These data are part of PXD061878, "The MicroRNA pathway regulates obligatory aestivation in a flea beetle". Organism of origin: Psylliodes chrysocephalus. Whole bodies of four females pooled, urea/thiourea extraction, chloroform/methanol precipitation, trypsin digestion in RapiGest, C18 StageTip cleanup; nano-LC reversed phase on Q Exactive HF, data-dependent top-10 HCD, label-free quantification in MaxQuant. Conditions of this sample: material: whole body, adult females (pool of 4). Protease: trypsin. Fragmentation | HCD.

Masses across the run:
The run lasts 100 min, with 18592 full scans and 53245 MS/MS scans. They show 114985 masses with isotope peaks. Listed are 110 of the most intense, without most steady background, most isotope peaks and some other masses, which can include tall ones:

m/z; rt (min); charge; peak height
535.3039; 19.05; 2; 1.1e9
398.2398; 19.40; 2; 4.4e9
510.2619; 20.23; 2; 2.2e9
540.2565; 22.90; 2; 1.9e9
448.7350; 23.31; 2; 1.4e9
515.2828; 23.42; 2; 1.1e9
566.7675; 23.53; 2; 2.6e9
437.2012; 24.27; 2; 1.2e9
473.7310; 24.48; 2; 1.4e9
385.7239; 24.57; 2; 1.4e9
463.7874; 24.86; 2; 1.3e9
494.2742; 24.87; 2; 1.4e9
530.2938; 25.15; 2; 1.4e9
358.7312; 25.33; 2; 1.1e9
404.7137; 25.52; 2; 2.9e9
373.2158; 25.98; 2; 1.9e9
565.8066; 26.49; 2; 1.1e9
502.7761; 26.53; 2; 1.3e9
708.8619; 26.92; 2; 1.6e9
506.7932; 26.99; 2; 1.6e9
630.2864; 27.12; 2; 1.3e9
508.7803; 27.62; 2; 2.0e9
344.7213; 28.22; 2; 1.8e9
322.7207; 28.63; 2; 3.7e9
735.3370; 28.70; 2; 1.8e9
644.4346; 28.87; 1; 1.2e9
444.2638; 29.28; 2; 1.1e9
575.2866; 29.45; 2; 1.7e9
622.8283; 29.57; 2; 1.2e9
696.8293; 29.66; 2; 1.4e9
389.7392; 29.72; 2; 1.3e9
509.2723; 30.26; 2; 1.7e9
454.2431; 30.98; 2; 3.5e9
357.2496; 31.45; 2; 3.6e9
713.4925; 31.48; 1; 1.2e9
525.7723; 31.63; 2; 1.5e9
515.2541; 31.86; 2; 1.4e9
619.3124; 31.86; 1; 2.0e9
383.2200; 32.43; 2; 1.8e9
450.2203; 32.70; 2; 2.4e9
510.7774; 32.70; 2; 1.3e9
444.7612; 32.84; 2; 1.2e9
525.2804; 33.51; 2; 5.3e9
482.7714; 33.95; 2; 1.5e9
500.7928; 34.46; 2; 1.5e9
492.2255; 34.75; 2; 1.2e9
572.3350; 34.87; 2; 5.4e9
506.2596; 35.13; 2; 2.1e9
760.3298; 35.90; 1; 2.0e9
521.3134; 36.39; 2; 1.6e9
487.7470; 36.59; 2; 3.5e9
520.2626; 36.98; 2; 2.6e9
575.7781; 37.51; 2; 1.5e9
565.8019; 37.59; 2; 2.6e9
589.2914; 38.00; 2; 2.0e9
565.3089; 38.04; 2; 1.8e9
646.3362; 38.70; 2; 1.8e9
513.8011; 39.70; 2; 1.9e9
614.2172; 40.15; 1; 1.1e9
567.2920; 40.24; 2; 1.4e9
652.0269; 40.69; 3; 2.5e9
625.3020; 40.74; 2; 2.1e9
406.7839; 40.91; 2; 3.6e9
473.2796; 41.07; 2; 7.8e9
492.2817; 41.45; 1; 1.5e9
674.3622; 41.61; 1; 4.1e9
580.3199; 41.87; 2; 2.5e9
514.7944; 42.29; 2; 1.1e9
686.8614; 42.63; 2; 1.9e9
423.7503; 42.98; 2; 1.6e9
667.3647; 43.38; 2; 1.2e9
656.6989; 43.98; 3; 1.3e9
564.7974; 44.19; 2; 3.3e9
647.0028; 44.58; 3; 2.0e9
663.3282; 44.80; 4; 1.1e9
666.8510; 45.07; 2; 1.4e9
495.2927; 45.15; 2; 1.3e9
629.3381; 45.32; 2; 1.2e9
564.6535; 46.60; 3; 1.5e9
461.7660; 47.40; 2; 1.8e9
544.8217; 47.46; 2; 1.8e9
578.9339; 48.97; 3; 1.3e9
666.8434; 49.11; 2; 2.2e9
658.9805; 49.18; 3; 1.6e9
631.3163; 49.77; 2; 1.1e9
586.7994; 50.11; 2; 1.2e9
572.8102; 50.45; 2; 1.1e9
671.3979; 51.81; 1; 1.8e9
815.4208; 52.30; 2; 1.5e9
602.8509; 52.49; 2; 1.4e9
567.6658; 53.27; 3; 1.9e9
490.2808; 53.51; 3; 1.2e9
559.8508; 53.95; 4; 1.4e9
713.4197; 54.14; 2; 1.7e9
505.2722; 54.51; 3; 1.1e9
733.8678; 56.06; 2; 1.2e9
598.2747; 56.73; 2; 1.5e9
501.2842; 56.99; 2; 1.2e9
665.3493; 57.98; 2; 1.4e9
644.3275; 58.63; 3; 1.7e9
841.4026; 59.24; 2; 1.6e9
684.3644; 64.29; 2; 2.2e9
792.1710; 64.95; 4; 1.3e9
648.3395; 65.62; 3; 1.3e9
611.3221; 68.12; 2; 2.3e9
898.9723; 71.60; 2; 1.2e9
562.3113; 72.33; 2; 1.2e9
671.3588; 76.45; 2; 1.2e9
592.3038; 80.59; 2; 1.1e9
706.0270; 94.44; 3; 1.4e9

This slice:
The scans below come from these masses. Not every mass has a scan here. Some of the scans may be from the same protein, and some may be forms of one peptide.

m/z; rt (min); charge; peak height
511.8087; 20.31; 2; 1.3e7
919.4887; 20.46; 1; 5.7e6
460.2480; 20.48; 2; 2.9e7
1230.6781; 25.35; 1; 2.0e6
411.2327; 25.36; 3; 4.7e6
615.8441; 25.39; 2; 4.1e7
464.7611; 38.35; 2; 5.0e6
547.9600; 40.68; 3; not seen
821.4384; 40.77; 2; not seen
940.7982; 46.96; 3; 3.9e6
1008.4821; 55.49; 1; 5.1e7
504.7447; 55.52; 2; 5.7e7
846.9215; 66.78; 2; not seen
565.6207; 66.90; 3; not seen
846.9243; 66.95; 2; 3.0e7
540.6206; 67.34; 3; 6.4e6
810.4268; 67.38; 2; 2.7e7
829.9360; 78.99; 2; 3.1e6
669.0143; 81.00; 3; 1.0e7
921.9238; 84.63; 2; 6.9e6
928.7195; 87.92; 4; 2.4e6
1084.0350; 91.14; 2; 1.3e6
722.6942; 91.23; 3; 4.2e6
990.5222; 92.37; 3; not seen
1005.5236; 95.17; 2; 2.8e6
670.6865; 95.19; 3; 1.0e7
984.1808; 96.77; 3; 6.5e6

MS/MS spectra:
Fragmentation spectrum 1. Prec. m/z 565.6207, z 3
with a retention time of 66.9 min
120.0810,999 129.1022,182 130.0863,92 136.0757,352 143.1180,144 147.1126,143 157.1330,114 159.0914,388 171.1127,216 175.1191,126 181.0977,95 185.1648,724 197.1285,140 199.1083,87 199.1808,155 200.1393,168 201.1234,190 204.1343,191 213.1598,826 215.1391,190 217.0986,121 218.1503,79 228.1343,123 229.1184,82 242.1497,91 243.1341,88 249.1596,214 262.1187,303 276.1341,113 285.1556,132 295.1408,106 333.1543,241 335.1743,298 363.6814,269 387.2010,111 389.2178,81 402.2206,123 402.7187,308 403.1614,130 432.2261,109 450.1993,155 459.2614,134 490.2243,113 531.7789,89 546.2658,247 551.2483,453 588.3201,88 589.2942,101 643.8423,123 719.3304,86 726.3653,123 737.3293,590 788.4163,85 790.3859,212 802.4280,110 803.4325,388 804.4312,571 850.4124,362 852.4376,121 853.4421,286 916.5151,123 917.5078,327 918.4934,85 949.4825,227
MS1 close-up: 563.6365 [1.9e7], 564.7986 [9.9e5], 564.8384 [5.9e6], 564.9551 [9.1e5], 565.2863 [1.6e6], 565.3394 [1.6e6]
Assignments:
120.0810 → immonium F
129.1022 → y(1)-H2O
130.0863 → y(1)-NH3
147.1126 → y(1)
159.0914 → immonium W
204.1343 → y(2)
262.1187 → b(2)
285.1556 → internal NAV
333.1543 → b(3)
335.1743 → y(3)
403.1614 → internal WTD
432.2261 → b(4)
450.1993 → y(4)
546.2658 → b(5)
551.2483 → y(5)
737.3293 → y(6)
850.4124 → y(7)
949.4825 → y(8)
ID: FNAVNPTVIWTDMGK via the M+2 peak, 99%
From: Ketoreductase domain-containing protein (PSYICH_LOCUS8297, A0A9P0CQE6)

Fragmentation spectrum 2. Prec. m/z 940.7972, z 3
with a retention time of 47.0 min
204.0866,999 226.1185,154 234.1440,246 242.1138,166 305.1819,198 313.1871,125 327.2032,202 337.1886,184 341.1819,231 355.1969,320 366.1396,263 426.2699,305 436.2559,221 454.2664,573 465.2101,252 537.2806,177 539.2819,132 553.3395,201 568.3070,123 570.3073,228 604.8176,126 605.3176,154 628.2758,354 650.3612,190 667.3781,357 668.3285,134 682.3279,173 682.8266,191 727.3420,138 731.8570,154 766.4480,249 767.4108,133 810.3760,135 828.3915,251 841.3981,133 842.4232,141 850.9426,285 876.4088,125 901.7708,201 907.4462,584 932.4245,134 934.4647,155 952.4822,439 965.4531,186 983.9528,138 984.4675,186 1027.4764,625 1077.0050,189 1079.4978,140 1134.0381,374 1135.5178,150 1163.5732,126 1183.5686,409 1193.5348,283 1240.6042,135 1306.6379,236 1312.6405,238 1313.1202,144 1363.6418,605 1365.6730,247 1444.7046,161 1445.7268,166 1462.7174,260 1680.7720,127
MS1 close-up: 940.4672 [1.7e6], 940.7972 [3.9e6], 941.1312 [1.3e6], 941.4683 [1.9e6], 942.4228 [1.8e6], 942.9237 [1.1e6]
Assignments:
234.1440 → y(2)
242.1138 → internal PGS
305.1819 → y(3)
313.1871 → a(4)
327.2032 → internal IVN
341.1819 → b(4)
355.1969 → internal PGSI
426.2699 → a(5)
436.2559 → b(5)-H2O
454.2664 → b(5)
465.2101 → y(4)
553.3395 → b(6)
568.3070 → internal PGSIVN
628.2758 → y(5)
650.3612 → b(7)-NH3
667.3781 → b(7)
682.3279 → y(12)++
682.8266 → y(12)++ isotope
727.3420 → y(6)
731.8570 → y(13)++
766.4480 → b(8)
810.3760 → y(7)-H2O
828.3915 → y(7)
876.4088 → y(16)++
907.4462 → y(26)+++
934.4647 → precursor-H2O+++
965.4531 → y(8)
983.9528 → y(18)++
1027.4764 → y(19)++
1077.0050 → y(20)++
1079.4978 → y(9)
1134.0381 → y(21)++
1183.5686 → y(22)++
1193.5348 → y(10)
1306.6379 → y(11)
1363.6418 → y(12)
1444.7046 → y(13)-H2O
1462.7174 → y(13)
1680.7720 → y(15)
ID: VPGSIVNVSSQASMVGLNNHTVYC[Carbamidomethyl]ASK via the M+1 peak, 99%
From: Ketoreductase domain-containing protein (PSYICH_LOCUS8297, A0A9P0CQE6)

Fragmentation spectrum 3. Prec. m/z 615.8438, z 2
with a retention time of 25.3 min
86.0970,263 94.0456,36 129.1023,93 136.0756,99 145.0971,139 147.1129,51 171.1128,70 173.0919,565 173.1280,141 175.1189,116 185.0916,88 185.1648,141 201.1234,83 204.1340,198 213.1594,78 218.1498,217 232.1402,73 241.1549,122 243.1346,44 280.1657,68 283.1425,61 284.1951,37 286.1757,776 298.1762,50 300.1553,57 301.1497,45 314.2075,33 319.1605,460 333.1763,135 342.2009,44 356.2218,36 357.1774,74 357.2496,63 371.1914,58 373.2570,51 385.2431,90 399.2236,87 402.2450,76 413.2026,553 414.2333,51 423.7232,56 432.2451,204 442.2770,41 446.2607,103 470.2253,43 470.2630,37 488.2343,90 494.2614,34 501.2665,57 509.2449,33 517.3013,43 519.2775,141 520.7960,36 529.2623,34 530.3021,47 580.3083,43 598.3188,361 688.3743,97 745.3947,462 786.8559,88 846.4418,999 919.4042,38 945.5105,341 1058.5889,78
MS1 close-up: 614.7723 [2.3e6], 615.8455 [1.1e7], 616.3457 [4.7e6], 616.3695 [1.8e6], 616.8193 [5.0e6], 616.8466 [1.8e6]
Assignments:
86.0970 → immonium L/I
145.0971 → a(2)
171.1128 → internal GI
173.0919 → b(2)
173.1280 → internal VT-CO
175.1189 → y(1)
185.1648 → internal LV-CO
201.1234 → internal VT
213.1594 → internal LV
232.1402 → y(2)
284.1951 → internal ALV
286.1757 → b(3)
314.2075 → internal LVT
357.2496 → a(4)
385.2431 → b(4)
402.2450 → y(4)
423.7232 → y(9)++
520.7960 → y(11)-H2O++
530.3021 → y(5)
688.3743 → y(7)
745.3947 → y(8)
846.4418 → y(9)
945.5105 → y(10)
1058.5889 → y(11)
ID: TALVTGASQGIGR, 99%
From: Ketoreductase domain-containing protein (PSYICH_LOCUS8297, A0A9P0CQE6)

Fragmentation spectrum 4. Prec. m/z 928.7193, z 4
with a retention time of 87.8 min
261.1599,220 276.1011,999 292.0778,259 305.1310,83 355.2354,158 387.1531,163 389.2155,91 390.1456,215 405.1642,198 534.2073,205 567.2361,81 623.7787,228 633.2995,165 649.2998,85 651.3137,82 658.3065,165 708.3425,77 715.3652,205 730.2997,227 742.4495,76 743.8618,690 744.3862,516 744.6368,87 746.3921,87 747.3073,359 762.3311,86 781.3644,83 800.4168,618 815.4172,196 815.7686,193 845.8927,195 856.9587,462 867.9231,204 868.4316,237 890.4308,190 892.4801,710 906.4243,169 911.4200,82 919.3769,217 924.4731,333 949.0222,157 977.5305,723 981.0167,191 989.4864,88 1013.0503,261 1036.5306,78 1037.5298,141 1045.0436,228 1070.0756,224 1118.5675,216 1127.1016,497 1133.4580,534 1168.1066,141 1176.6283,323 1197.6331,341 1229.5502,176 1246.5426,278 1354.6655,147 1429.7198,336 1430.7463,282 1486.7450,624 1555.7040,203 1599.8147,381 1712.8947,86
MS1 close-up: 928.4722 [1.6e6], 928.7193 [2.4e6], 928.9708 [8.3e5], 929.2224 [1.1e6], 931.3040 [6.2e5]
Assignments:
292.0778 → b(2)
355.2354 → internal GLAI
387.1531 → b(3)-H2O
389.2155 → y(3)
405.1642 → b(3)
534.2073 → b(4)
715.3652 → y(12)++
730.2997 → b(6)-NH3
747.3073 → b(6)
762.3311 → y(6)
800.4168 → y(14)++
856.9587 → y(15)++
890.4308 → y(7)
892.4801 → y(16)++
919.3769 → b(8)
949.0222 → y(17)++
977.5305 → y(18)++
989.4864 → y(8)
1013.0503 → y(19)++
1070.0756 → y(20)++
1118.5675 → y(21)-NH3++
1127.1016 → y(21)++
1133.4580 → b(10)
1168.1066 → y(22)-NH3++
1176.6283 → y(22)++
1246.5426 → b(11)
1429.7198 → y(12)
1486.7450 → y(13)
1555.7040 → b(14)-NH3
1599.8147 → y(14)
1712.8947 → y(15)
ID: C[Carbamidomethyl]MLENVGDVDLLVNNAGLAILGPLTEVKEEDVDR via the M+1 peak, 98%
From: Ketoreductase domain-containing protein (PSYICH_LOCUS8297, A0A9P0CQE6)

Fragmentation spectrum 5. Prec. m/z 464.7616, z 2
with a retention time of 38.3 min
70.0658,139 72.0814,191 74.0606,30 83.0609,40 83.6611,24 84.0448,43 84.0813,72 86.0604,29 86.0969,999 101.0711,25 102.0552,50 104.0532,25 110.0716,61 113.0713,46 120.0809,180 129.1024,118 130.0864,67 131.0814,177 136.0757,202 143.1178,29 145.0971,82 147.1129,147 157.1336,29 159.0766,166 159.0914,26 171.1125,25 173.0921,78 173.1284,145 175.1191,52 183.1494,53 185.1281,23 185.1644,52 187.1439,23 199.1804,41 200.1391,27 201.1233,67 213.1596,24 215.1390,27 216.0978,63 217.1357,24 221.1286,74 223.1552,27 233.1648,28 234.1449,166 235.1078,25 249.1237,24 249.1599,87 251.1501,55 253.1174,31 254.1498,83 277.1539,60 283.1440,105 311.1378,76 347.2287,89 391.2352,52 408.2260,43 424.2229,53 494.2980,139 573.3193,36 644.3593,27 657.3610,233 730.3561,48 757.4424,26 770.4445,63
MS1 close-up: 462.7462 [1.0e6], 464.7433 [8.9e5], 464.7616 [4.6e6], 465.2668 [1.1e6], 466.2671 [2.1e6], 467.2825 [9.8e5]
Assignments:
84.0813 → immonium K-NH3
86.0969 → immonium L/I
120.0809 → immonium F
129.1024 → y(1)-H2O
130.0864 → y(1)-NH3
131.0814 → a(2)
136.0757 → immonium Y
147.1129 → y(1)
159.0766 → b(2)
173.1284 → internal SI-CO
201.1233 → internal SI
234.1449 → y(2)
249.1599 → internal IY-CO
254.1498 → b(3)-H2O
277.1539 → internal IY
283.1440 → internal YF-CO
311.1378 → internal YF
347.2287 → y(3)
424.2229 → internal IYF
494.2980 → y(4)
657.3610 → y(5)
770.4445 → y(6)
ID: ASIYFLSK, 99%
From: Elongation factor Tu, mitochondrial (PSYICH_LOCUS14047, A0A9P0D4M1)

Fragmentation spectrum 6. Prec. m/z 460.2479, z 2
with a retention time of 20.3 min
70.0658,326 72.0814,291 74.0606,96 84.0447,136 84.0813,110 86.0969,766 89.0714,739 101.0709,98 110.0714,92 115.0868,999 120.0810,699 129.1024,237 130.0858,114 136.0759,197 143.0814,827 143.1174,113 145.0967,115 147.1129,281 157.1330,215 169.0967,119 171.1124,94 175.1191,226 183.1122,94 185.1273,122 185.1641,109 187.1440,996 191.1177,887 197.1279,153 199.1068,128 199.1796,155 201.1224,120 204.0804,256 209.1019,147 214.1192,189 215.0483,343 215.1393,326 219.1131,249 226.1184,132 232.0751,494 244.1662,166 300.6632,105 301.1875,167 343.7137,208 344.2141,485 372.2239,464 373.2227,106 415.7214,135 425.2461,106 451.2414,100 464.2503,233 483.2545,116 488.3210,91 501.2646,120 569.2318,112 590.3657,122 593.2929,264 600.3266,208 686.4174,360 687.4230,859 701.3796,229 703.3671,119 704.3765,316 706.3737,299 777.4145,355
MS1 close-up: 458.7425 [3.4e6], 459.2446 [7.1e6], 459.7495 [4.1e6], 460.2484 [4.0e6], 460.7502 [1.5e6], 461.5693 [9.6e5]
Assignments:
70.0658 → immonium P
84.0447 → immonium E-H2O
84.0813 → immonium K-NH3
86.0969 → immonium L/I
115.0868 → a(2)
129.1024 → y(1)-H2O
130.0858 → y(1)-NH3
136.0759 → immonium Y
143.0814 → b(2)
147.1129 → y(1)
214.1192 → b(3)
244.1662 → y(2)
301.1875 → y(3)
415.7214 → y(8)-H2O++
451.2414 → precursor-H2O++
464.2503 → y(4)
593.2929 → y(5)
706.3737 → y(6)
777.4145 → y(7)
ID: AAALEYGPK, 99%
From: Ketoreductase domain-containing protein (PSYICH_LOCUS8297, A0A9P0CQE6)

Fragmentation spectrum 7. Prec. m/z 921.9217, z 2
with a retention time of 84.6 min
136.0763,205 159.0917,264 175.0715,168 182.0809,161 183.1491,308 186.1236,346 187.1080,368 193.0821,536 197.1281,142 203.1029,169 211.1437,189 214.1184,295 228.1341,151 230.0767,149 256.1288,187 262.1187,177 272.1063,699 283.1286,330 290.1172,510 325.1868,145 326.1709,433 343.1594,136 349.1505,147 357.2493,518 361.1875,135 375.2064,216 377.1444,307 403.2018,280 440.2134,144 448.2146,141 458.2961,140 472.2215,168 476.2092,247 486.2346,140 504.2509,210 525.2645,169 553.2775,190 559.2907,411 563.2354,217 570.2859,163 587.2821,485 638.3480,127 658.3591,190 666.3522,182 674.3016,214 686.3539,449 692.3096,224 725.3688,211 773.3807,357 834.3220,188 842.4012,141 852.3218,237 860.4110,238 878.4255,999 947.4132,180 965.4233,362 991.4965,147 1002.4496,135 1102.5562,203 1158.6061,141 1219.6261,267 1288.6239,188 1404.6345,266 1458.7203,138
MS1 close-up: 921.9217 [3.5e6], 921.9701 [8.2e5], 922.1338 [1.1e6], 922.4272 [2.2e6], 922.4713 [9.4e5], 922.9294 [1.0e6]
Assignments:
175.0715 → y(2)-H2O
193.0821 → y(2)
230.0767 → internal DGG
262.1187 → a(3)
272.1063 → b(3)-H2O
290.1172 → b(3)
326.1709 → internal PID
343.1594 → internal IDGG
361.1875 → internal GGFV
375.2064 → a(4)
377.1444 → internal DGGF
403.2018 → b(4)
440.2134 → internal PIDGG
486.2346 → b(5)-H2O
504.2509 → b(5)
587.2821 → internal PIDGGF
674.3016 → b(7)-H2O
692.3096 → b(7)
860.4110 → y(9)-H2O
878.4255 → y(9)
947.4132 → b(9)-H2O
965.4233 → b(9)
1404.6345 → b(14)
ID: ASMITGMC[Carbamidomethyl]LPIDGGFVSS, 90%
From: Ketoreductase domain-containing protein (PSYICH_LOCUS8297, A0A9P0CQE6)

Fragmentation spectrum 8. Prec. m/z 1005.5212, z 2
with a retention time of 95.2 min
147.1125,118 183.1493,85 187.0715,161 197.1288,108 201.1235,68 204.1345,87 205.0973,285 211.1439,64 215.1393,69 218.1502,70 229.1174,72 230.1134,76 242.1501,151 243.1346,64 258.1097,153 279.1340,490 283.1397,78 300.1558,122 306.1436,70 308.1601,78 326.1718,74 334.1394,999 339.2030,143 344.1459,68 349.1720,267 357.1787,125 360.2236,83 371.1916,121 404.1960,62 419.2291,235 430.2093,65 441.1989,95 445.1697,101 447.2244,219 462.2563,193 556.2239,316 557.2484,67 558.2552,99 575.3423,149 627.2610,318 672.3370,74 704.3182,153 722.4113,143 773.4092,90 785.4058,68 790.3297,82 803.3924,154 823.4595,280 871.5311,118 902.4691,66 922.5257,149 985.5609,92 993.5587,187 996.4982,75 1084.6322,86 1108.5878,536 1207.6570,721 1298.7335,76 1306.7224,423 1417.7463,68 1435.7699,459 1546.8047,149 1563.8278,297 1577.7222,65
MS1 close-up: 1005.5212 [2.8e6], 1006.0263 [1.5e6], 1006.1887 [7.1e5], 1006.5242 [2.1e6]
Assignments:
147.1125 → y(1)
187.0715 → internal GE
201.1235 → internal VT
205.0973 → b(2)
215.1393 → internal EI-CO
229.1174 → internal EV
230.1134 → internal QE-CO
242.1501 → internal IQ
243.1346 → internal EI
258.1097 → internal QE
300.1558 → internal GEI
306.1436 → a(3)
334.1394 → b(3)
349.1720 → y(3)
357.1787 → internal QEV
371.1916 → internal EIQ
419.2291 → a(4)
447.2244 → b(4)
462.2563 → y(4)
558.2552 → b(5)-NH3
575.3423 → y(5)
704.3182 → b(6)
722.4113 → y(6)
773.4092 → y(14)-H2O++
803.3924 → b(7)
823.4595 → y(7)
902.4691 → b(8)
922.5257 → y(8)
993.5587 → y(9)
1108.5878 → y(10)
1207.6570 → y(11)
1306.7224 → y(12)
1417.7463 → y(13)-H2O
1435.7699 → y(13)
1546.8047 → y(14)-NH3
1563.8278 → y(14)
ID: FGEIQEVVDAVTFLISDK, 99%
From: Ketoreductase domain-containing protein (PSYICH_LOCUS8297, A0A9P0CQE6)

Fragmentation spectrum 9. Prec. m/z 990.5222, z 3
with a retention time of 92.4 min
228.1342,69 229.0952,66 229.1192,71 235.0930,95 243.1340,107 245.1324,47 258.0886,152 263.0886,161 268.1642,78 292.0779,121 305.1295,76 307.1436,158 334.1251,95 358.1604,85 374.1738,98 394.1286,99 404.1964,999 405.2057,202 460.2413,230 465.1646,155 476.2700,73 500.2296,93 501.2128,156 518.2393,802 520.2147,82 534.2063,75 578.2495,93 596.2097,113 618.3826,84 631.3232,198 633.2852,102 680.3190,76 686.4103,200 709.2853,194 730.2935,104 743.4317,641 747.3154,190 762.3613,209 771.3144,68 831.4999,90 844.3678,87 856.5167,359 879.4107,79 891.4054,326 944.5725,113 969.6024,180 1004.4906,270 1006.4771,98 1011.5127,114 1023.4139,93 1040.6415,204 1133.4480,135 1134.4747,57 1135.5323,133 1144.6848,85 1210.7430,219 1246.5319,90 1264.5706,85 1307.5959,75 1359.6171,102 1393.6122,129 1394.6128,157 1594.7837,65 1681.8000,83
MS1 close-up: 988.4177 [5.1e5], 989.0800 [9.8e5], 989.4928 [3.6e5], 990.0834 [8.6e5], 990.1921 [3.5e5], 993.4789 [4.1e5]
Assignments:
268.1642 → internal LGP
292.0779 → b(2)
374.1738 → internal MLE
476.2700 → y(4)
534.2063 → b(4)
686.4103 → y(6)
730.2935 → b(6)-NH3
743.4317 → y(7)
747.3154 → b(6)
856.5167 → y(8)
969.6024 → y(9)
1040.6415 → y(10)
1133.4480 → b(10)
1210.7430 → y(12)
1246.5319 → b(11)
1359.6171 → b(12)
ID: C[Carbamidomethyl]MLENVGDVDLLVNNAGLAILGPLTEVK via the M+2 peak, 75% or C[Carbamidomethyl]MLENVGDVDLLVN[Deamidated]NAGLAILGPLTEVK via the M+1 peak, 5% or C[Carbamidomethyl]MLENVGDVDLLVNN[Deamidated]AGLAILGPLTEVK via the M+1 peak, 5%
Deamidation and a 13C precursor both add about 1 Da.
From: Ketoreductase domain-containing protein (PSYICH_LOCUS8297, A0A9P0CQE6)

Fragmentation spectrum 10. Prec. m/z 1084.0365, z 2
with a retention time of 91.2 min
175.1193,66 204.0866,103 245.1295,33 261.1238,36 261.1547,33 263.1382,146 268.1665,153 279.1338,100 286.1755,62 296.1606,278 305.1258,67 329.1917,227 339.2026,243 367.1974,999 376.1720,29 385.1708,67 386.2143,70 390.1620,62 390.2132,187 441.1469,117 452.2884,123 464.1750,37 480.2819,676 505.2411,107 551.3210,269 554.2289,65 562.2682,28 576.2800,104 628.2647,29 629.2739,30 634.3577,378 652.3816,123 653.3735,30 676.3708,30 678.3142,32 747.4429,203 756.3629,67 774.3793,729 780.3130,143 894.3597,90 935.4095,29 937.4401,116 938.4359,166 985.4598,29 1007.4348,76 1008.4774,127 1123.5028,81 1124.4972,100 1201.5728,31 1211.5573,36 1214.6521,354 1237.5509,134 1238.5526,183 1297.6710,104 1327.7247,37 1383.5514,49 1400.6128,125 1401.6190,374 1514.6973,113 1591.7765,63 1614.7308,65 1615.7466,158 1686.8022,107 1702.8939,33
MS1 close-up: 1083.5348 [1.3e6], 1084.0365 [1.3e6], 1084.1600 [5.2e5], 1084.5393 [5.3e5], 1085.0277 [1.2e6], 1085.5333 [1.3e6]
Assignments:
175.1193 → y(1)
329.1917 → y(3)
464.1750 → b(4)
676.3708 → y(6)
935.4095 → b(8)-NH3
1214.6521 → y(11)
1327.7247 → y(12)
1702.8939 → y(15)
ID: DFNSPFMLPIDNVFTVPGR via the M+1 peak, 30% or another sequence or form, 70%
From: Elongation factor Tu, mitochondrial (PSYICH_LOCUS14047, A0A9P0D4M1), if the peptide is right

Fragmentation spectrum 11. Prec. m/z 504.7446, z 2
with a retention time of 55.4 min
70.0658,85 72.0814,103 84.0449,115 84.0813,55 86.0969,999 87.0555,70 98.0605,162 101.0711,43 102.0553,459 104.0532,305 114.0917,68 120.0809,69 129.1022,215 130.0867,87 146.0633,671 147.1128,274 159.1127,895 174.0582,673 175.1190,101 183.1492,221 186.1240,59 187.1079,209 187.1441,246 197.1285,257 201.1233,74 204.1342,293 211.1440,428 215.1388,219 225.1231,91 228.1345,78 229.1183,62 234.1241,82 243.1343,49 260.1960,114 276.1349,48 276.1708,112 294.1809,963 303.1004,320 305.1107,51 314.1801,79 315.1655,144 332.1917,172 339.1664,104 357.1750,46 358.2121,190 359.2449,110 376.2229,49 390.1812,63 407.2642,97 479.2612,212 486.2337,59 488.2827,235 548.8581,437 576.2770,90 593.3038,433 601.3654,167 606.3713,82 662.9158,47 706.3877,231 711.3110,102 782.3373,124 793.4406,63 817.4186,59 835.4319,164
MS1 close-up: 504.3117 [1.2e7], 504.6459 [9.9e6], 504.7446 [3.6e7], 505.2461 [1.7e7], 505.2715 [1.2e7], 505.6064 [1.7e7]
Assignments:
84.0449 → immonium E-H2O
84.0813 → immonium K-NH3
86.0969 → immonium L/I
87.0555 → immonium N
101.0711 → immonium Q
102.0553 → immonium E
104.0532 → immonium M
120.0809 → immonium F
129.1022 → y(1)-H2O
130.0867 → y(1)-NH3
146.0633 → a(1)
147.1128 → y(1)
174.0582 → b(1)
186.1240 → y(2)-H2O
187.1079 → y(2)-NH3
204.1342 → y(2)
215.1388 → internal EI-CO
225.1231 → internal EI-H2O
228.1345 → internal IN
243.1343 → internal EI
276.1349 → internal FQ
303.1004 → b(2)
314.1801 → y(3)-H2O
315.1655 → y(3)-NH3
332.1917 → y(3)
339.1664 → internal EIN-H2O
357.1750 → internal EIN
479.2612 → y(4)
576.2770 → y(5)-NH3
593.3038 → y(5)
706.3877 → y(6)
817.4186 → y(7)-H2O
835.4319 → y(7)
ID: [Acetyl]-MEINFQGK, 99%
From: Ketoreductase domain-containing protein (PSYICH_LOCUS8297, A0A9P0CQE6)

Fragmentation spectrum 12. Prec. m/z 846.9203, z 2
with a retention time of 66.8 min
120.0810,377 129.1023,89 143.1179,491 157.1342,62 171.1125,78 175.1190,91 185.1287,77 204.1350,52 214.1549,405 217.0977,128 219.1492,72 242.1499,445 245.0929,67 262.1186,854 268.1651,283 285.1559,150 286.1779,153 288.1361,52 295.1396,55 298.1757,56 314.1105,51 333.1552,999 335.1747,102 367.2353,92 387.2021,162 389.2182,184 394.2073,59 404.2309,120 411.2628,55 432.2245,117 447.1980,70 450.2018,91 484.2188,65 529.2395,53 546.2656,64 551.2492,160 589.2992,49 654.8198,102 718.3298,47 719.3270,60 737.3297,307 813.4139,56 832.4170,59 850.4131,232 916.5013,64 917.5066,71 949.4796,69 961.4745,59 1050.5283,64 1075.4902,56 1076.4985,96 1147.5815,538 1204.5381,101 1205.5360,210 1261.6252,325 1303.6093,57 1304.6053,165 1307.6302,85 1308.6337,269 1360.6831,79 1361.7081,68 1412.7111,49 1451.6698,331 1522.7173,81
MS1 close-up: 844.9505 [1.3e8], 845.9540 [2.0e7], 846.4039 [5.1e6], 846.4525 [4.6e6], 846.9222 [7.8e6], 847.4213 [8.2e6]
Assignments:
120.0810 → immonium F
129.1023 → y(1)-H2O
143.1179 → internal AV-CO
171.1125 → internal AV
204.1350 → y(2)
245.0929 → b(2)-NH3
262.1186 → b(2)
285.1559 → internal NAV
288.1361 → internal WT
298.1757 → internal PTV
333.1552 → b(3)
335.1747 → y(3)
404.2309 → a(4)
411.2628 → internal PTVI
432.2245 → b(4)
450.2018 → y(4)
529.2395 → b(5)-NH3
546.2656 → b(5)
551.2492 → y(5)
737.3297 → y(6)
850.4131 → y(7)
949.4796 → y(8)
1050.5283 → y(9)
1147.5815 → y(10)
1261.6252 → y(11)
1360.6831 → y(12)
ID: FNAVNPTVIWTDMGK, 90%
From: Ketoreductase domain-containing protein (PSYICH_LOCUS8297, A0A9P0CQE6)

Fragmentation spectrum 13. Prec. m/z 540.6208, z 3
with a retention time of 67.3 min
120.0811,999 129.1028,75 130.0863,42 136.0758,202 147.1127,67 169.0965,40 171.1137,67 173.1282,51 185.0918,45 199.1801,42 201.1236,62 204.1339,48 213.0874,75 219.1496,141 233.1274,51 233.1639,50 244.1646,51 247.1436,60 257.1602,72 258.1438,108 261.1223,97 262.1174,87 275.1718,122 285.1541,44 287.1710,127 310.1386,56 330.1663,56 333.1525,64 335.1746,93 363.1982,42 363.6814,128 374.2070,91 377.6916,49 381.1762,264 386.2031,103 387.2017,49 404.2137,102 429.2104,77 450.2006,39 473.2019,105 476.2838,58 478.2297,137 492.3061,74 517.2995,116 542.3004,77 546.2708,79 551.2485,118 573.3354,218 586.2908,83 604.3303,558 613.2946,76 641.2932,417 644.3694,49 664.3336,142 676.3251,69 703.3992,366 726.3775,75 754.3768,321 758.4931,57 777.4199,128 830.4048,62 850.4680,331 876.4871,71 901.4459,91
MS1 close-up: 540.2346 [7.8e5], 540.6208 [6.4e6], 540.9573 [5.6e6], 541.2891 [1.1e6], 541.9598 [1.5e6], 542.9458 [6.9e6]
Assignments:
120.0811 → immonium F
129.1028 → y(1)-H2O
130.0863 → y(1)-NH3
147.1127 → y(1)
204.1339 → y(2)
262.1174 → b(2)
285.1541 → internal NAV
330.1663 → internal LTD
333.1525 → b(3)
335.1746 → y(3)
450.2006 → y(4)
546.2708 → b(5)
551.2485 → y(5)
664.3336 → y(6)
777.4199 → y(7)
876.4871 → y(8)
ID: FNAVNPTVILTDMGK, 99%
From: Ketoreductase domain-containing protein (PSYICH_LOCUS8297, A0A9P0CQE6)

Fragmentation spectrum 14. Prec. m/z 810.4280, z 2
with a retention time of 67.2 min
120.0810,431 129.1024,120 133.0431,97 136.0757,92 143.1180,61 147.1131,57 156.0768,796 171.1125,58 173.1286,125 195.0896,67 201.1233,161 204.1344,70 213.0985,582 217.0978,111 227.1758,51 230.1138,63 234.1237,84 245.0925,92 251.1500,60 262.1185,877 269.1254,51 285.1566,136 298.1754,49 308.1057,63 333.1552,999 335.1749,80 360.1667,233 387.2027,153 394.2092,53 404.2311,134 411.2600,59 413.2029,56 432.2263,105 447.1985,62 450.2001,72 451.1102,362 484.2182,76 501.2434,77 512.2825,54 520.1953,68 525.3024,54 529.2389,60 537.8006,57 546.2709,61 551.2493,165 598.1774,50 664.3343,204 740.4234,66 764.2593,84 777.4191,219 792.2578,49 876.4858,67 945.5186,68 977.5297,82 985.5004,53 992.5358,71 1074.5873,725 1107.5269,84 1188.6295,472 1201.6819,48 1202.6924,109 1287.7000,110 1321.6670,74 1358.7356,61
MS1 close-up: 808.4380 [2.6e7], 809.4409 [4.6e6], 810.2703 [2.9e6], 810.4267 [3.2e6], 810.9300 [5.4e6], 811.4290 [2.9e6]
Same neutral mass as scan 13, at another charge and at about the same time. Recurring here: that scan's y(1), y(2), y(3), y(4), y(5), y(6), y(7) and y(8).
Assignments:
120.0810 → immonium F
129.1024 → y(1)-H2O
143.1180 → internal AV-CO
147.1131 → y(1)
171.1125 → internal AV
173.1286 → internal TV-CO
201.1233 → internal TV
204.1344 → y(2)
227.1758 → internal IL
234.1237 → a(2)
245.0925 → b(2)-NH3
262.1185 → b(2)
285.1566 → internal NAV
298.1754 → internal PTV
333.1552 → b(3)
335.1749 → y(3)
404.2311 → a(4)
411.2600 → internal PTVI
432.2263 → b(4)
450.2001 → y(4)
529.2389 → b(5)-NH3
537.8006 → y(10)++
546.2709 → b(5)
551.2493 → y(5)
664.3343 → y(6)
777.4191 → y(7)
876.4858 → y(8)
977.5297 → y(9)
1074.5873 → y(10)
1188.6295 → y(11)
1287.7000 → y(12)
1358.7356 → y(13)
ID: FNAVNPTVILTDMGK, 99%
From: Ketoreductase domain-containing protein (PSYICH_LOCUS8297, A0A9P0CQE6)

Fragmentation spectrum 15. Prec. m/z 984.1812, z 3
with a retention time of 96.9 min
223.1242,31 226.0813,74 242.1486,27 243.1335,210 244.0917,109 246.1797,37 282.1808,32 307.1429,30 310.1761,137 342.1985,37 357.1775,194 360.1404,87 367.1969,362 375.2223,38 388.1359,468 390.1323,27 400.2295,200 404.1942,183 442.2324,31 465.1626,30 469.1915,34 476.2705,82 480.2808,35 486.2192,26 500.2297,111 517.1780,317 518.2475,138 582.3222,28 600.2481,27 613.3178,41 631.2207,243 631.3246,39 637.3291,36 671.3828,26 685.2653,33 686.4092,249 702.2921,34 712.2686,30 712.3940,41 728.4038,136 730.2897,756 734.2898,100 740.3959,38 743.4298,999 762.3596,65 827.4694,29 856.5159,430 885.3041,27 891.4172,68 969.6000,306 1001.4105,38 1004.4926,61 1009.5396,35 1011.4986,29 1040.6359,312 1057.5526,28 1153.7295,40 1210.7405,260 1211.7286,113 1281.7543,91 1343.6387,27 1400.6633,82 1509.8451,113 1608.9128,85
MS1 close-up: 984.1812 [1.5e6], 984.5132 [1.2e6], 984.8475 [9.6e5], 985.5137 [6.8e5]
Assignments:
226.0813 → internal EN-H2O
242.1486 → internal AGL
243.1335 → internal LE
244.0917 → internal EN
246.1797 → y(2)
357.1775 → internal LEN
360.1404 → a(3)
375.2223 → y(3)
388.1359 → b(3)
476.2705 → y(4)
517.1780 → b(4)
631.2207 → b(5)
686.4092 → y(6)
702.2921 → a(6)
712.2686 → b(6)-H2O
730.2897 → b(6)
743.4298 → y(7)
856.5159 → y(8)
885.3041 → b(8)-NH3
969.6000 → y(9)
1001.4105 → b(9)
1040.6359 → y(10)
1153.7295 → y(11)
1210.7405 → y(12)
1509.8451 → y(15)
1608.9128 → y(16)
ID: C[Pyro-carbamidomethyl]MLENVGDVDLLVNNAGLAILGPLTEVK, 70% or another sequence or form, 30%
From: Ketoreductase domain-containing protein (PSYICH_LOCUS8297, A0A9P0CQE6), if the peptide is right

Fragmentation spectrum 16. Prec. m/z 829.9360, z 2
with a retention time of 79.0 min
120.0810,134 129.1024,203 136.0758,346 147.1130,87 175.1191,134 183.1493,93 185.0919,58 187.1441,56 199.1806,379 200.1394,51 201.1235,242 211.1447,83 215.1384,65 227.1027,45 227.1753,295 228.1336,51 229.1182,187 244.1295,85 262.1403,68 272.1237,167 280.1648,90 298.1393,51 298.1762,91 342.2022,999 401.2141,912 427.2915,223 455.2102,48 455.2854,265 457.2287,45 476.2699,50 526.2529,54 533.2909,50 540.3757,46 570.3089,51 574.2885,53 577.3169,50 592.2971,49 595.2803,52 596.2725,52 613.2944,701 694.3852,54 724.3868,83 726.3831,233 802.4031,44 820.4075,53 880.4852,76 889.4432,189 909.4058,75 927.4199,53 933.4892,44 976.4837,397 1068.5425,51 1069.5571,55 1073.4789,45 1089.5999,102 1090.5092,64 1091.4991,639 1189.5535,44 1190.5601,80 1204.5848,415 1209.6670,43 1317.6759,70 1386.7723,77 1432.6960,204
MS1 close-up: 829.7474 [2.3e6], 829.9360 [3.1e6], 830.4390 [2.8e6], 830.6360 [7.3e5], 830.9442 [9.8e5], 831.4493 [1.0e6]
Assignments:
136.0758 → immonium Y
175.1191 → y(1)
199.1806 → a(2)
201.1235 → internal LD-CO
227.1027 → internal PE
227.1753 → b(2)
229.1182 → internal LD
342.2022 → b(3)
401.2141 → y(3)
427.2915 → a(4)
455.2854 → b(4)
457.2287 → internal DILD
595.2803 → y(5)-H2O
596.2725 → y(5)-NH3
613.2944 → y(5)
726.3831 → y(6)
889.4432 → y(7)
933.4892 → b(8)
1091.4991 → y(9)
1204.5848 → y(10)
1317.6759 → y(11)
1432.6960 → y(12)
ID: LLDILDSYIPDPER, 99%
From: Elongation factor Tu, mitochondrial (PSYICH_LOCUS14047, A0A9P0D4M1)
Probable second peptide in the scan: IPWGEDGATYVVESTGVFTTIDK (3+), giving y(1) 147.1130, b(2) 211.1447, y(2) 262.1403, y(4) 476.2699, y(5) 577.3169, y(6) 724.3868, b(9) 927.4199, b(11) 1189.5535

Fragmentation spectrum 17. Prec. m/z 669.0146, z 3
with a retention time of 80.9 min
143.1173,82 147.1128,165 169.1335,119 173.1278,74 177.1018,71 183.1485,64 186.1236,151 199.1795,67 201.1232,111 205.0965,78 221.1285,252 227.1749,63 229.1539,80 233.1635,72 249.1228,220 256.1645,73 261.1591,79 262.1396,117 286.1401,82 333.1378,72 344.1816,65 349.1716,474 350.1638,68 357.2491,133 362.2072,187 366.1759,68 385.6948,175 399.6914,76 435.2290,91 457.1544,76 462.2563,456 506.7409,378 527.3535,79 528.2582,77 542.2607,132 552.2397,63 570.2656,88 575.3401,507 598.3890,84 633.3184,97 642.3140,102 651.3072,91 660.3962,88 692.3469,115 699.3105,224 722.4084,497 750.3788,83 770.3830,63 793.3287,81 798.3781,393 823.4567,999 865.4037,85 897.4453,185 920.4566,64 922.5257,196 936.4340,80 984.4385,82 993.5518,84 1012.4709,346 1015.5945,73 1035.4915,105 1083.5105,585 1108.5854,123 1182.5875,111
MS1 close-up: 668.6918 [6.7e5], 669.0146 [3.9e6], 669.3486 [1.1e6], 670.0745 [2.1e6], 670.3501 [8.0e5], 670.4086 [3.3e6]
Assignments:
147.1128 → y(1)
173.1278 → internal VT-CO
177.1018 → a(2)
199.1795 → internal LL-CO
201.1232 → internal VT
205.0965 → b(2)
221.1285 → internal TF-CO
227.1749 → internal LL
233.1635 → internal FL-CO
249.1228 → internal TF
261.1591 → internal FL
262.1396 → y(2)
286.1401 → internal GEV
349.1716 → y(3)
362.2072 → internal TFL
366.1759 → internal EVH
399.6914 → b(7)++
462.2563 → y(4)
506.7409 → b(9)++
542.2607 → b(10)++
570.2656 → b(5)
575.3401 → y(5)
642.3140 → b(12)++
699.3105 → b(6)
722.4084 → y(6)
770.3830 → a(7)
798.3781 → b(7)
823.4567 → y(7)
897.4453 → b(8)
922.5257 → y(8)
1012.4709 → b(9)
1083.5105 → b(10)
1108.5854 → y(10)
1182.5875 → b(11)
ID: FGEVHEVVDAVTFLLSDK, 99%
From: Ketoreductase domain-containing protein (PSYICH_LOCUS8297, A0A9P0CQE6)

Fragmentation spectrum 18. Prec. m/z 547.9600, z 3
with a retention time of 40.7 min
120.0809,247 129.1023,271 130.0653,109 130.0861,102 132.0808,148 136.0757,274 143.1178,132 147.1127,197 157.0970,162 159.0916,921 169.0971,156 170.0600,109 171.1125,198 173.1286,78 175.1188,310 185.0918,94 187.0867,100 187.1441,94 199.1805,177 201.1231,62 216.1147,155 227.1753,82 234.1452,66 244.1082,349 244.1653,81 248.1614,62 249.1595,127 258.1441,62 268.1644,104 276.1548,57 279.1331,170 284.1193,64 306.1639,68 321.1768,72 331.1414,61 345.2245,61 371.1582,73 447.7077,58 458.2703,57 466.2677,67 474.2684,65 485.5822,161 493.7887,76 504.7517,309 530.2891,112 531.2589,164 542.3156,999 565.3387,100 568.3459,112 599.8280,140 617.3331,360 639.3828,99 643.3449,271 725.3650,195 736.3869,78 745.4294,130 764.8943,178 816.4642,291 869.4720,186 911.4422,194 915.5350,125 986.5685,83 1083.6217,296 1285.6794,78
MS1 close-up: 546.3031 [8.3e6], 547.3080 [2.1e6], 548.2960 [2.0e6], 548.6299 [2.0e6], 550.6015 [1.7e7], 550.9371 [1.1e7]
Assignments:
129.1023 → y(1)-H2O
130.0861 → y(1)-NH3
143.1178 → a(2)
147.1127 → y(1)
159.0916 → immonium W
169.0971 → internal PA
171.1125 → b(2)
216.1147 → internal GW-CO
244.1082 → internal GW
258.1441 → y(2)-H2O
268.1644 → internal PAV
276.1548 → y(2)
331.1414 → internal GWS
371.1582 → internal SDPA
458.2703 → y(8)++
493.7887 → y(9)++
542.3156 → y(10)++
599.8280 → y(11)++
617.3331 → y(5)
643.3449 → y(12)++
736.3869 → y(13)++
745.4294 → y(6)
764.8943 → y(14)++
816.4642 → y(7)
915.5350 → y(8)
986.5685 → y(9)
1083.6217 → y(10)
1285.6794 → y(12)
ID: LGWSDPAVAKPMLEK, 99%
From: Ketoreductase domain-containing protein (PSYICH_LOCUS8297, A0A9P0CQE6)

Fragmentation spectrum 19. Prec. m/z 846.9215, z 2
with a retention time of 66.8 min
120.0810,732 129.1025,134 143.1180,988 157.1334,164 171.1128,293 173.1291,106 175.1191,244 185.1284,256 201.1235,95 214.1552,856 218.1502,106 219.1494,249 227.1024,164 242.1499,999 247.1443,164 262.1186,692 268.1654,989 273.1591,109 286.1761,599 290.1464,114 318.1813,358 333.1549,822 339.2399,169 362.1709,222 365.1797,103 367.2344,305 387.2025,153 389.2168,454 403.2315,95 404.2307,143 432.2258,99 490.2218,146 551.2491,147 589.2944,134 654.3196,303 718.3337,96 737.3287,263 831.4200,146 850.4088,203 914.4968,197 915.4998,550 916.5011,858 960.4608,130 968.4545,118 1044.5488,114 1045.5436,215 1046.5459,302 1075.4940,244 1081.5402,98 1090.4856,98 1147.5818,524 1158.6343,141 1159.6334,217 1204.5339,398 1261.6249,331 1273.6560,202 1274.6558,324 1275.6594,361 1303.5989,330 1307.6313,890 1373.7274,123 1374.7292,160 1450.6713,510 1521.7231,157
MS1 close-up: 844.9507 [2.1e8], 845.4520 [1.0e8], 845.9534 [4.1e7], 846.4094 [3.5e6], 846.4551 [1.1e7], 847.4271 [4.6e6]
The same precursor as scan 12 and at about the same time. The peaks in common include that scan's b(2), b(3), b(4), y(5), y(6), y(7), y(10) and y(11).
Assignments:
120.0810 → immonium F
129.1025 → y(1)-H2O
262.1186 → b(2)
333.1549 → b(3)
404.2307 → a(4)
432.2258 → b(4)
551.2491 → y(5)
737.3287 → y(6)
850.4088 → y(7)
1147.5818 → y(10)
1261.6249 → y(11)
ID: FNAVNPTVIWTDMGK, 99%
From: Ketoreductase domain-containing protein (PSYICH_LOCUS8297, A0A9P0CQE6)
Probable second peptide in the scan: ALTVPELTQQMFDAK (2+), giving b(2) 185.1284, y(2) 218.1502, b(3) 286.1761, y(8) 968.4545, y(9) 1081.5402, y(11) 1307.6313

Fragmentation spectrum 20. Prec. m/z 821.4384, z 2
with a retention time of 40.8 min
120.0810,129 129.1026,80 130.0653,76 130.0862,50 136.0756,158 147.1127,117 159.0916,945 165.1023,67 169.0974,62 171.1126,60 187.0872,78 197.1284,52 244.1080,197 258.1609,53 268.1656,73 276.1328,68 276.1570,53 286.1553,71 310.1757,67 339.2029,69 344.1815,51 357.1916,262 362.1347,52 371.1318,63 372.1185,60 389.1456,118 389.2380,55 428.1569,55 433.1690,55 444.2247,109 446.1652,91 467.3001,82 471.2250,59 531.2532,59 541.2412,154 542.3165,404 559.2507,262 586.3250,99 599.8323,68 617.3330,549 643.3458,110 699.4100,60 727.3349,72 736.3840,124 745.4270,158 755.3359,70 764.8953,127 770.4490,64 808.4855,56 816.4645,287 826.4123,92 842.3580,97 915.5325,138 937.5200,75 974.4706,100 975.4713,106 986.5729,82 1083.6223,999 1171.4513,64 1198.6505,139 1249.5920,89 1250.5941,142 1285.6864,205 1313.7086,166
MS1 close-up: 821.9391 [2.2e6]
Same neutral mass as scan 18, at another charge and at about the same time. Recurring here: scan 18's y(9), y(10), y(10)++, y(11)++, y(12), y(12)++, y(13)++ and y(14)++.
Assignments:
129.1026 → y(1)-H2O
130.0862 → y(1)-NH3
147.1127 → y(1)
159.0916 → immonium W
169.0974 → internal PA
171.1126 → b(2)
244.1080 → internal GW
268.1656 → internal PAV
276.1570 → y(2)
339.2029 → internal PAVA
357.1916 → b(3)
371.1318 → internal WSD-H2O
389.1456 → internal WSD
389.2380 → y(3)
444.2247 → b(4)
446.1652 → internal GWSD
467.3001 → internal PAVAK
471.2250 → internal PMLE
531.2532 → a(5)
541.2412 → b(5)-H2O
542.3165 → y(10)++
559.2507 → b(5)
599.8323 → y(11)++
617.3330 → y(5)
643.3458 → y(12)++
727.3349 → b(7)
736.3840 → y(13)++
745.4270 → y(6)
764.8953 → y(14)++
816.4645 → y(7)
826.4123 → b(8)
915.5325 → y(8)
986.5729 → y(9)
1083.6223 → y(10)
1198.6505 → y(11)
1285.6864 → y(12)
ID: LGWSDPAVAKPMLEK, 99%
From: Ketoreductase domain-containing protein (PSYICH_LOCUS8297, A0A9P0CQE6)

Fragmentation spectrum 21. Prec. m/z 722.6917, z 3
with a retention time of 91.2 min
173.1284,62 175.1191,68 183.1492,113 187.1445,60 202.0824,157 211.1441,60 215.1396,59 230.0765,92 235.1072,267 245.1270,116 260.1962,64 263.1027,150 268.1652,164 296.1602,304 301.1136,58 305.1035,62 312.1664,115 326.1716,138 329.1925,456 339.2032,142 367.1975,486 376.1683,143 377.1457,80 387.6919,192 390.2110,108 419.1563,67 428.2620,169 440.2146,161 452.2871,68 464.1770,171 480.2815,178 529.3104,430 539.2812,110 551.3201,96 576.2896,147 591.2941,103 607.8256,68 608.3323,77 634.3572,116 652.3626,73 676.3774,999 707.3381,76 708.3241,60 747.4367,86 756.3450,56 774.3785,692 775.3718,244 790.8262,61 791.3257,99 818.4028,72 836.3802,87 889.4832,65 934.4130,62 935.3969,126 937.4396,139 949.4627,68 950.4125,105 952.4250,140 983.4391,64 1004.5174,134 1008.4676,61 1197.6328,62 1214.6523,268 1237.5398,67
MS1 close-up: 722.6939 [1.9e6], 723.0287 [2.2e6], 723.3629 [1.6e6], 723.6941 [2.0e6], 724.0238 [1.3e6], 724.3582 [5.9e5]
Assignments:
175.1191 → y(1)
235.1072 → a(2)
263.1027 → b(2)
312.1664 → y(3)-NH3
326.1716 → internal PID
329.1925 → y(3)
376.1683 → internal PFM
377.1457 → b(3)
428.2620 → y(4)
440.2146 → internal PIDN
464.1770 → b(4)
529.3104 → y(5)
539.2812 → internal PIDNV
607.8256 → y(11)++
608.3323 → y(11)++ isotope
676.3774 → y(6)
889.4832 → y(8)
934.4130 → b(8)-H2O
935.3969 → b(8)-NH3
952.4250 → b(8)
1004.5174 → y(9)
1197.6328 → y(11)-NH3
1214.6523 → y(11)
ID: DFNSPFMLPIDNVFTVPGR, 99%
From: Elongation factor Tu, mitochondrial (PSYICH_LOCUS14047, A0A9P0D4M1)

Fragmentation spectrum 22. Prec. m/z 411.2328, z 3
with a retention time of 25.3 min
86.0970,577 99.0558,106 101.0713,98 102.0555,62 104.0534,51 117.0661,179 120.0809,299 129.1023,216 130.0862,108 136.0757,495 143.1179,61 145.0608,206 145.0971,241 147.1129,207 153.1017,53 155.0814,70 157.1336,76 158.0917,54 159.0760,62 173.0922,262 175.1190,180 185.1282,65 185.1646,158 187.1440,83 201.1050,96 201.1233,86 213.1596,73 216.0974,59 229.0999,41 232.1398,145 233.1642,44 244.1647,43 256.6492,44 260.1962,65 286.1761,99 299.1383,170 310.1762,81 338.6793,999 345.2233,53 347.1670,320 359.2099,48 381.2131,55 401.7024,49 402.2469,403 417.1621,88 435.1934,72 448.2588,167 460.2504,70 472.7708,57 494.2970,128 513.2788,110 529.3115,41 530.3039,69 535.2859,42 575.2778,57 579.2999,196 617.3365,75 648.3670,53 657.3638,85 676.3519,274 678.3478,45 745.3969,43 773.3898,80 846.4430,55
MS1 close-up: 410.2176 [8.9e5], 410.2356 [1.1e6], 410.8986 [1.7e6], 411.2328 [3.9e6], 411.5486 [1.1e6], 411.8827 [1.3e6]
Assignments:
86.0970 → immonium L/I
101.0713 → immonium Q
145.0971 → a(2)
155.0814 → b(2)-H2O
158.0917 → y(1)-NH3
173.0922 → b(2)
175.1190 → y(1)
216.0974 → internal GAS
232.1398 → y(2)
286.1761 → b(3)
345.2233 → y(3)
402.2469 → y(4)
513.2788 → y(5)-NH3
530.3039 → y(5)
617.3365 → y(6)
745.3969 → y(8)
846.4430 → y(9)
ID: TALVTGASQGIGR via the M+1 peak, 99%
From: Ketoreductase domain-containing protein (PSYICH_LOCUS8297, A0A9P0CQE6)

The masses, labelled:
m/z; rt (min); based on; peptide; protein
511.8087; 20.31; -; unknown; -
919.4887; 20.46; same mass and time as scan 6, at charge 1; AAALEYGPK; Ketoreductase domain-containing protein (A0A9P0CQE6)
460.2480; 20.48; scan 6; AAALEYGPK; Ketoreductase domain-containing protein (A0A9P0CQE6)
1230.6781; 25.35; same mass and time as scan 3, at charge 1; TALVTGASQGIGR; Ketoreductase domain-containing protein (A0A9P0CQE6)
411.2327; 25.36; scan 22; TALVTGASQGIGR via the M+1 peak; Ketoreductase domain-containing protein (A0A9P0CQE6)
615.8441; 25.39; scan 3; TALVTGASQGIGR; Ketoreductase domain-containing protein (A0A9P0CQE6)
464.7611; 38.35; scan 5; ASIYFLSK; Elongation factor Tu, mitochondrial (A0A9P0D4M1)
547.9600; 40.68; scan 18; LGWSDPAVAKPMLEK; Ketoreductase domain-containing protein (A0A9P0CQE6)
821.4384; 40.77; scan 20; LGWSDPAVAKPMLEK; Ketoreductase domain-containing protein (A0A9P0CQE6)
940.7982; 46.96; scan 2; VPGSIVNVSSQASMVGLNNHTVYC[Carbamidomethyl]ASK via the M+1 peak; Ketoreductase domain-containing protein (A0A9P0CQE6)
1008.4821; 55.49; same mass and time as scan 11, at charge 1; [Acetyl]-MEINFQGK; Ketoreductase domain-containing protein (A0A9P0CQE6)
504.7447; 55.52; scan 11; [Acetyl]-MEINFQGK; Ketoreductase domain-containing protein (A0A9P0CQE6)
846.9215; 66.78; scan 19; FNAVNPTVIWTDMGK; Ketoreductase domain-containing protein (A0A9P0CQE6)
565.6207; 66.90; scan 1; FNAVNPTVIWTDMGK via the M+2 peak; Ketoreductase domain-containing protein (A0A9P0CQE6)
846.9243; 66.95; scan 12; FNAVNPTVIWTDMGK; Ketoreductase domain-containing protein (A0A9P0CQE6)
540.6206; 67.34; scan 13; FNAVNPTVILTDMGK; Ketoreductase domain-containing protein (A0A9P0CQE6)
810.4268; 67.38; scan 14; FNAVNPTVILTDMGK; Ketoreductase domain-containing protein (A0A9P0CQE6)
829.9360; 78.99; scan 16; LLDILDSYIPDPER; Elongation factor Tu, mitochondrial (A0A9P0D4M1)
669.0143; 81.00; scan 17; FGEVHEVVDAVTFLLSDK; Ketoreductase domain-containing protein (A0A9P0CQE6)
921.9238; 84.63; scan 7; ASMITGMC[Carbamidomethyl]LPIDGGFVSS; Ketoreductase domain-containing protein (A0A9P0CQE6)
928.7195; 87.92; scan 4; C[Carbamidomethyl]MLENVGDVDLLVNNAGLAILGPLTEVKEEDVDR via the M+1 peak; Ketoreductase domain-containing protein (A0A9P0CQE6)
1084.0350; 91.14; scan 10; DFNSPFMLPIDNVFTVPGR via the M+1 peak (only a guess); Elongation factor Tu, mitochondrial (A0A9P0D4M1), if the peptide is right
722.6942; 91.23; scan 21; DFNSPFMLPIDNVFTVPGR; Elongation factor Tu, mitochondrial (A0A9P0D4M1)
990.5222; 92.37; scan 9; C[Carbamidomethyl]MLENVGDVDLLVNNAGLAILGPLTEVK via the M+2 peak (uncertain); Ketoreductase domain-containing protein (A0A9P0CQE6)
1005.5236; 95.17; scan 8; FGEIQEVVDAVTFLISDK; Ketoreductase domain-containing protein (A0A9P0CQE6)
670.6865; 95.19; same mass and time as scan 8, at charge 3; FGEIQEVVDAVTFLISDK; Ketoreductase domain-containing protein (A0A9P0CQE6)
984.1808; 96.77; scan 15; C[Pyro-carbamidomethyl]MLENVGDVDLLVNNAGLAILGPLTEVK (uncertain); Ketoreductase domain-containing protein (A0A9P0CQE6), if the peptide is right

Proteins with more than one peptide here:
- Scans 1, 2, 3, 4, 6, 7, 8, 9, 11, 12, 13, 14, 17, 18, 19, 20 and 22: 12 peptides of Ketoreductase domain-containing protein (PSYICH_LOCUS8297, A0A9P0CQE6). These scans cover residues 1-21, 69-102, 127-153, 162-170, 174-203, 209-226, 312-326 and 347-382 of its 382 residues. Scan 15 may belong here too.
- Scans 5, 16 and 21: 3 peptides of Elongation factor Tu, mitochondrial (PSYICH_LOCUS14047, A0A9P0D4M1). These scans cover residues 241-273 and 356-363 of its 456 residues. Scan 10 may belong here too.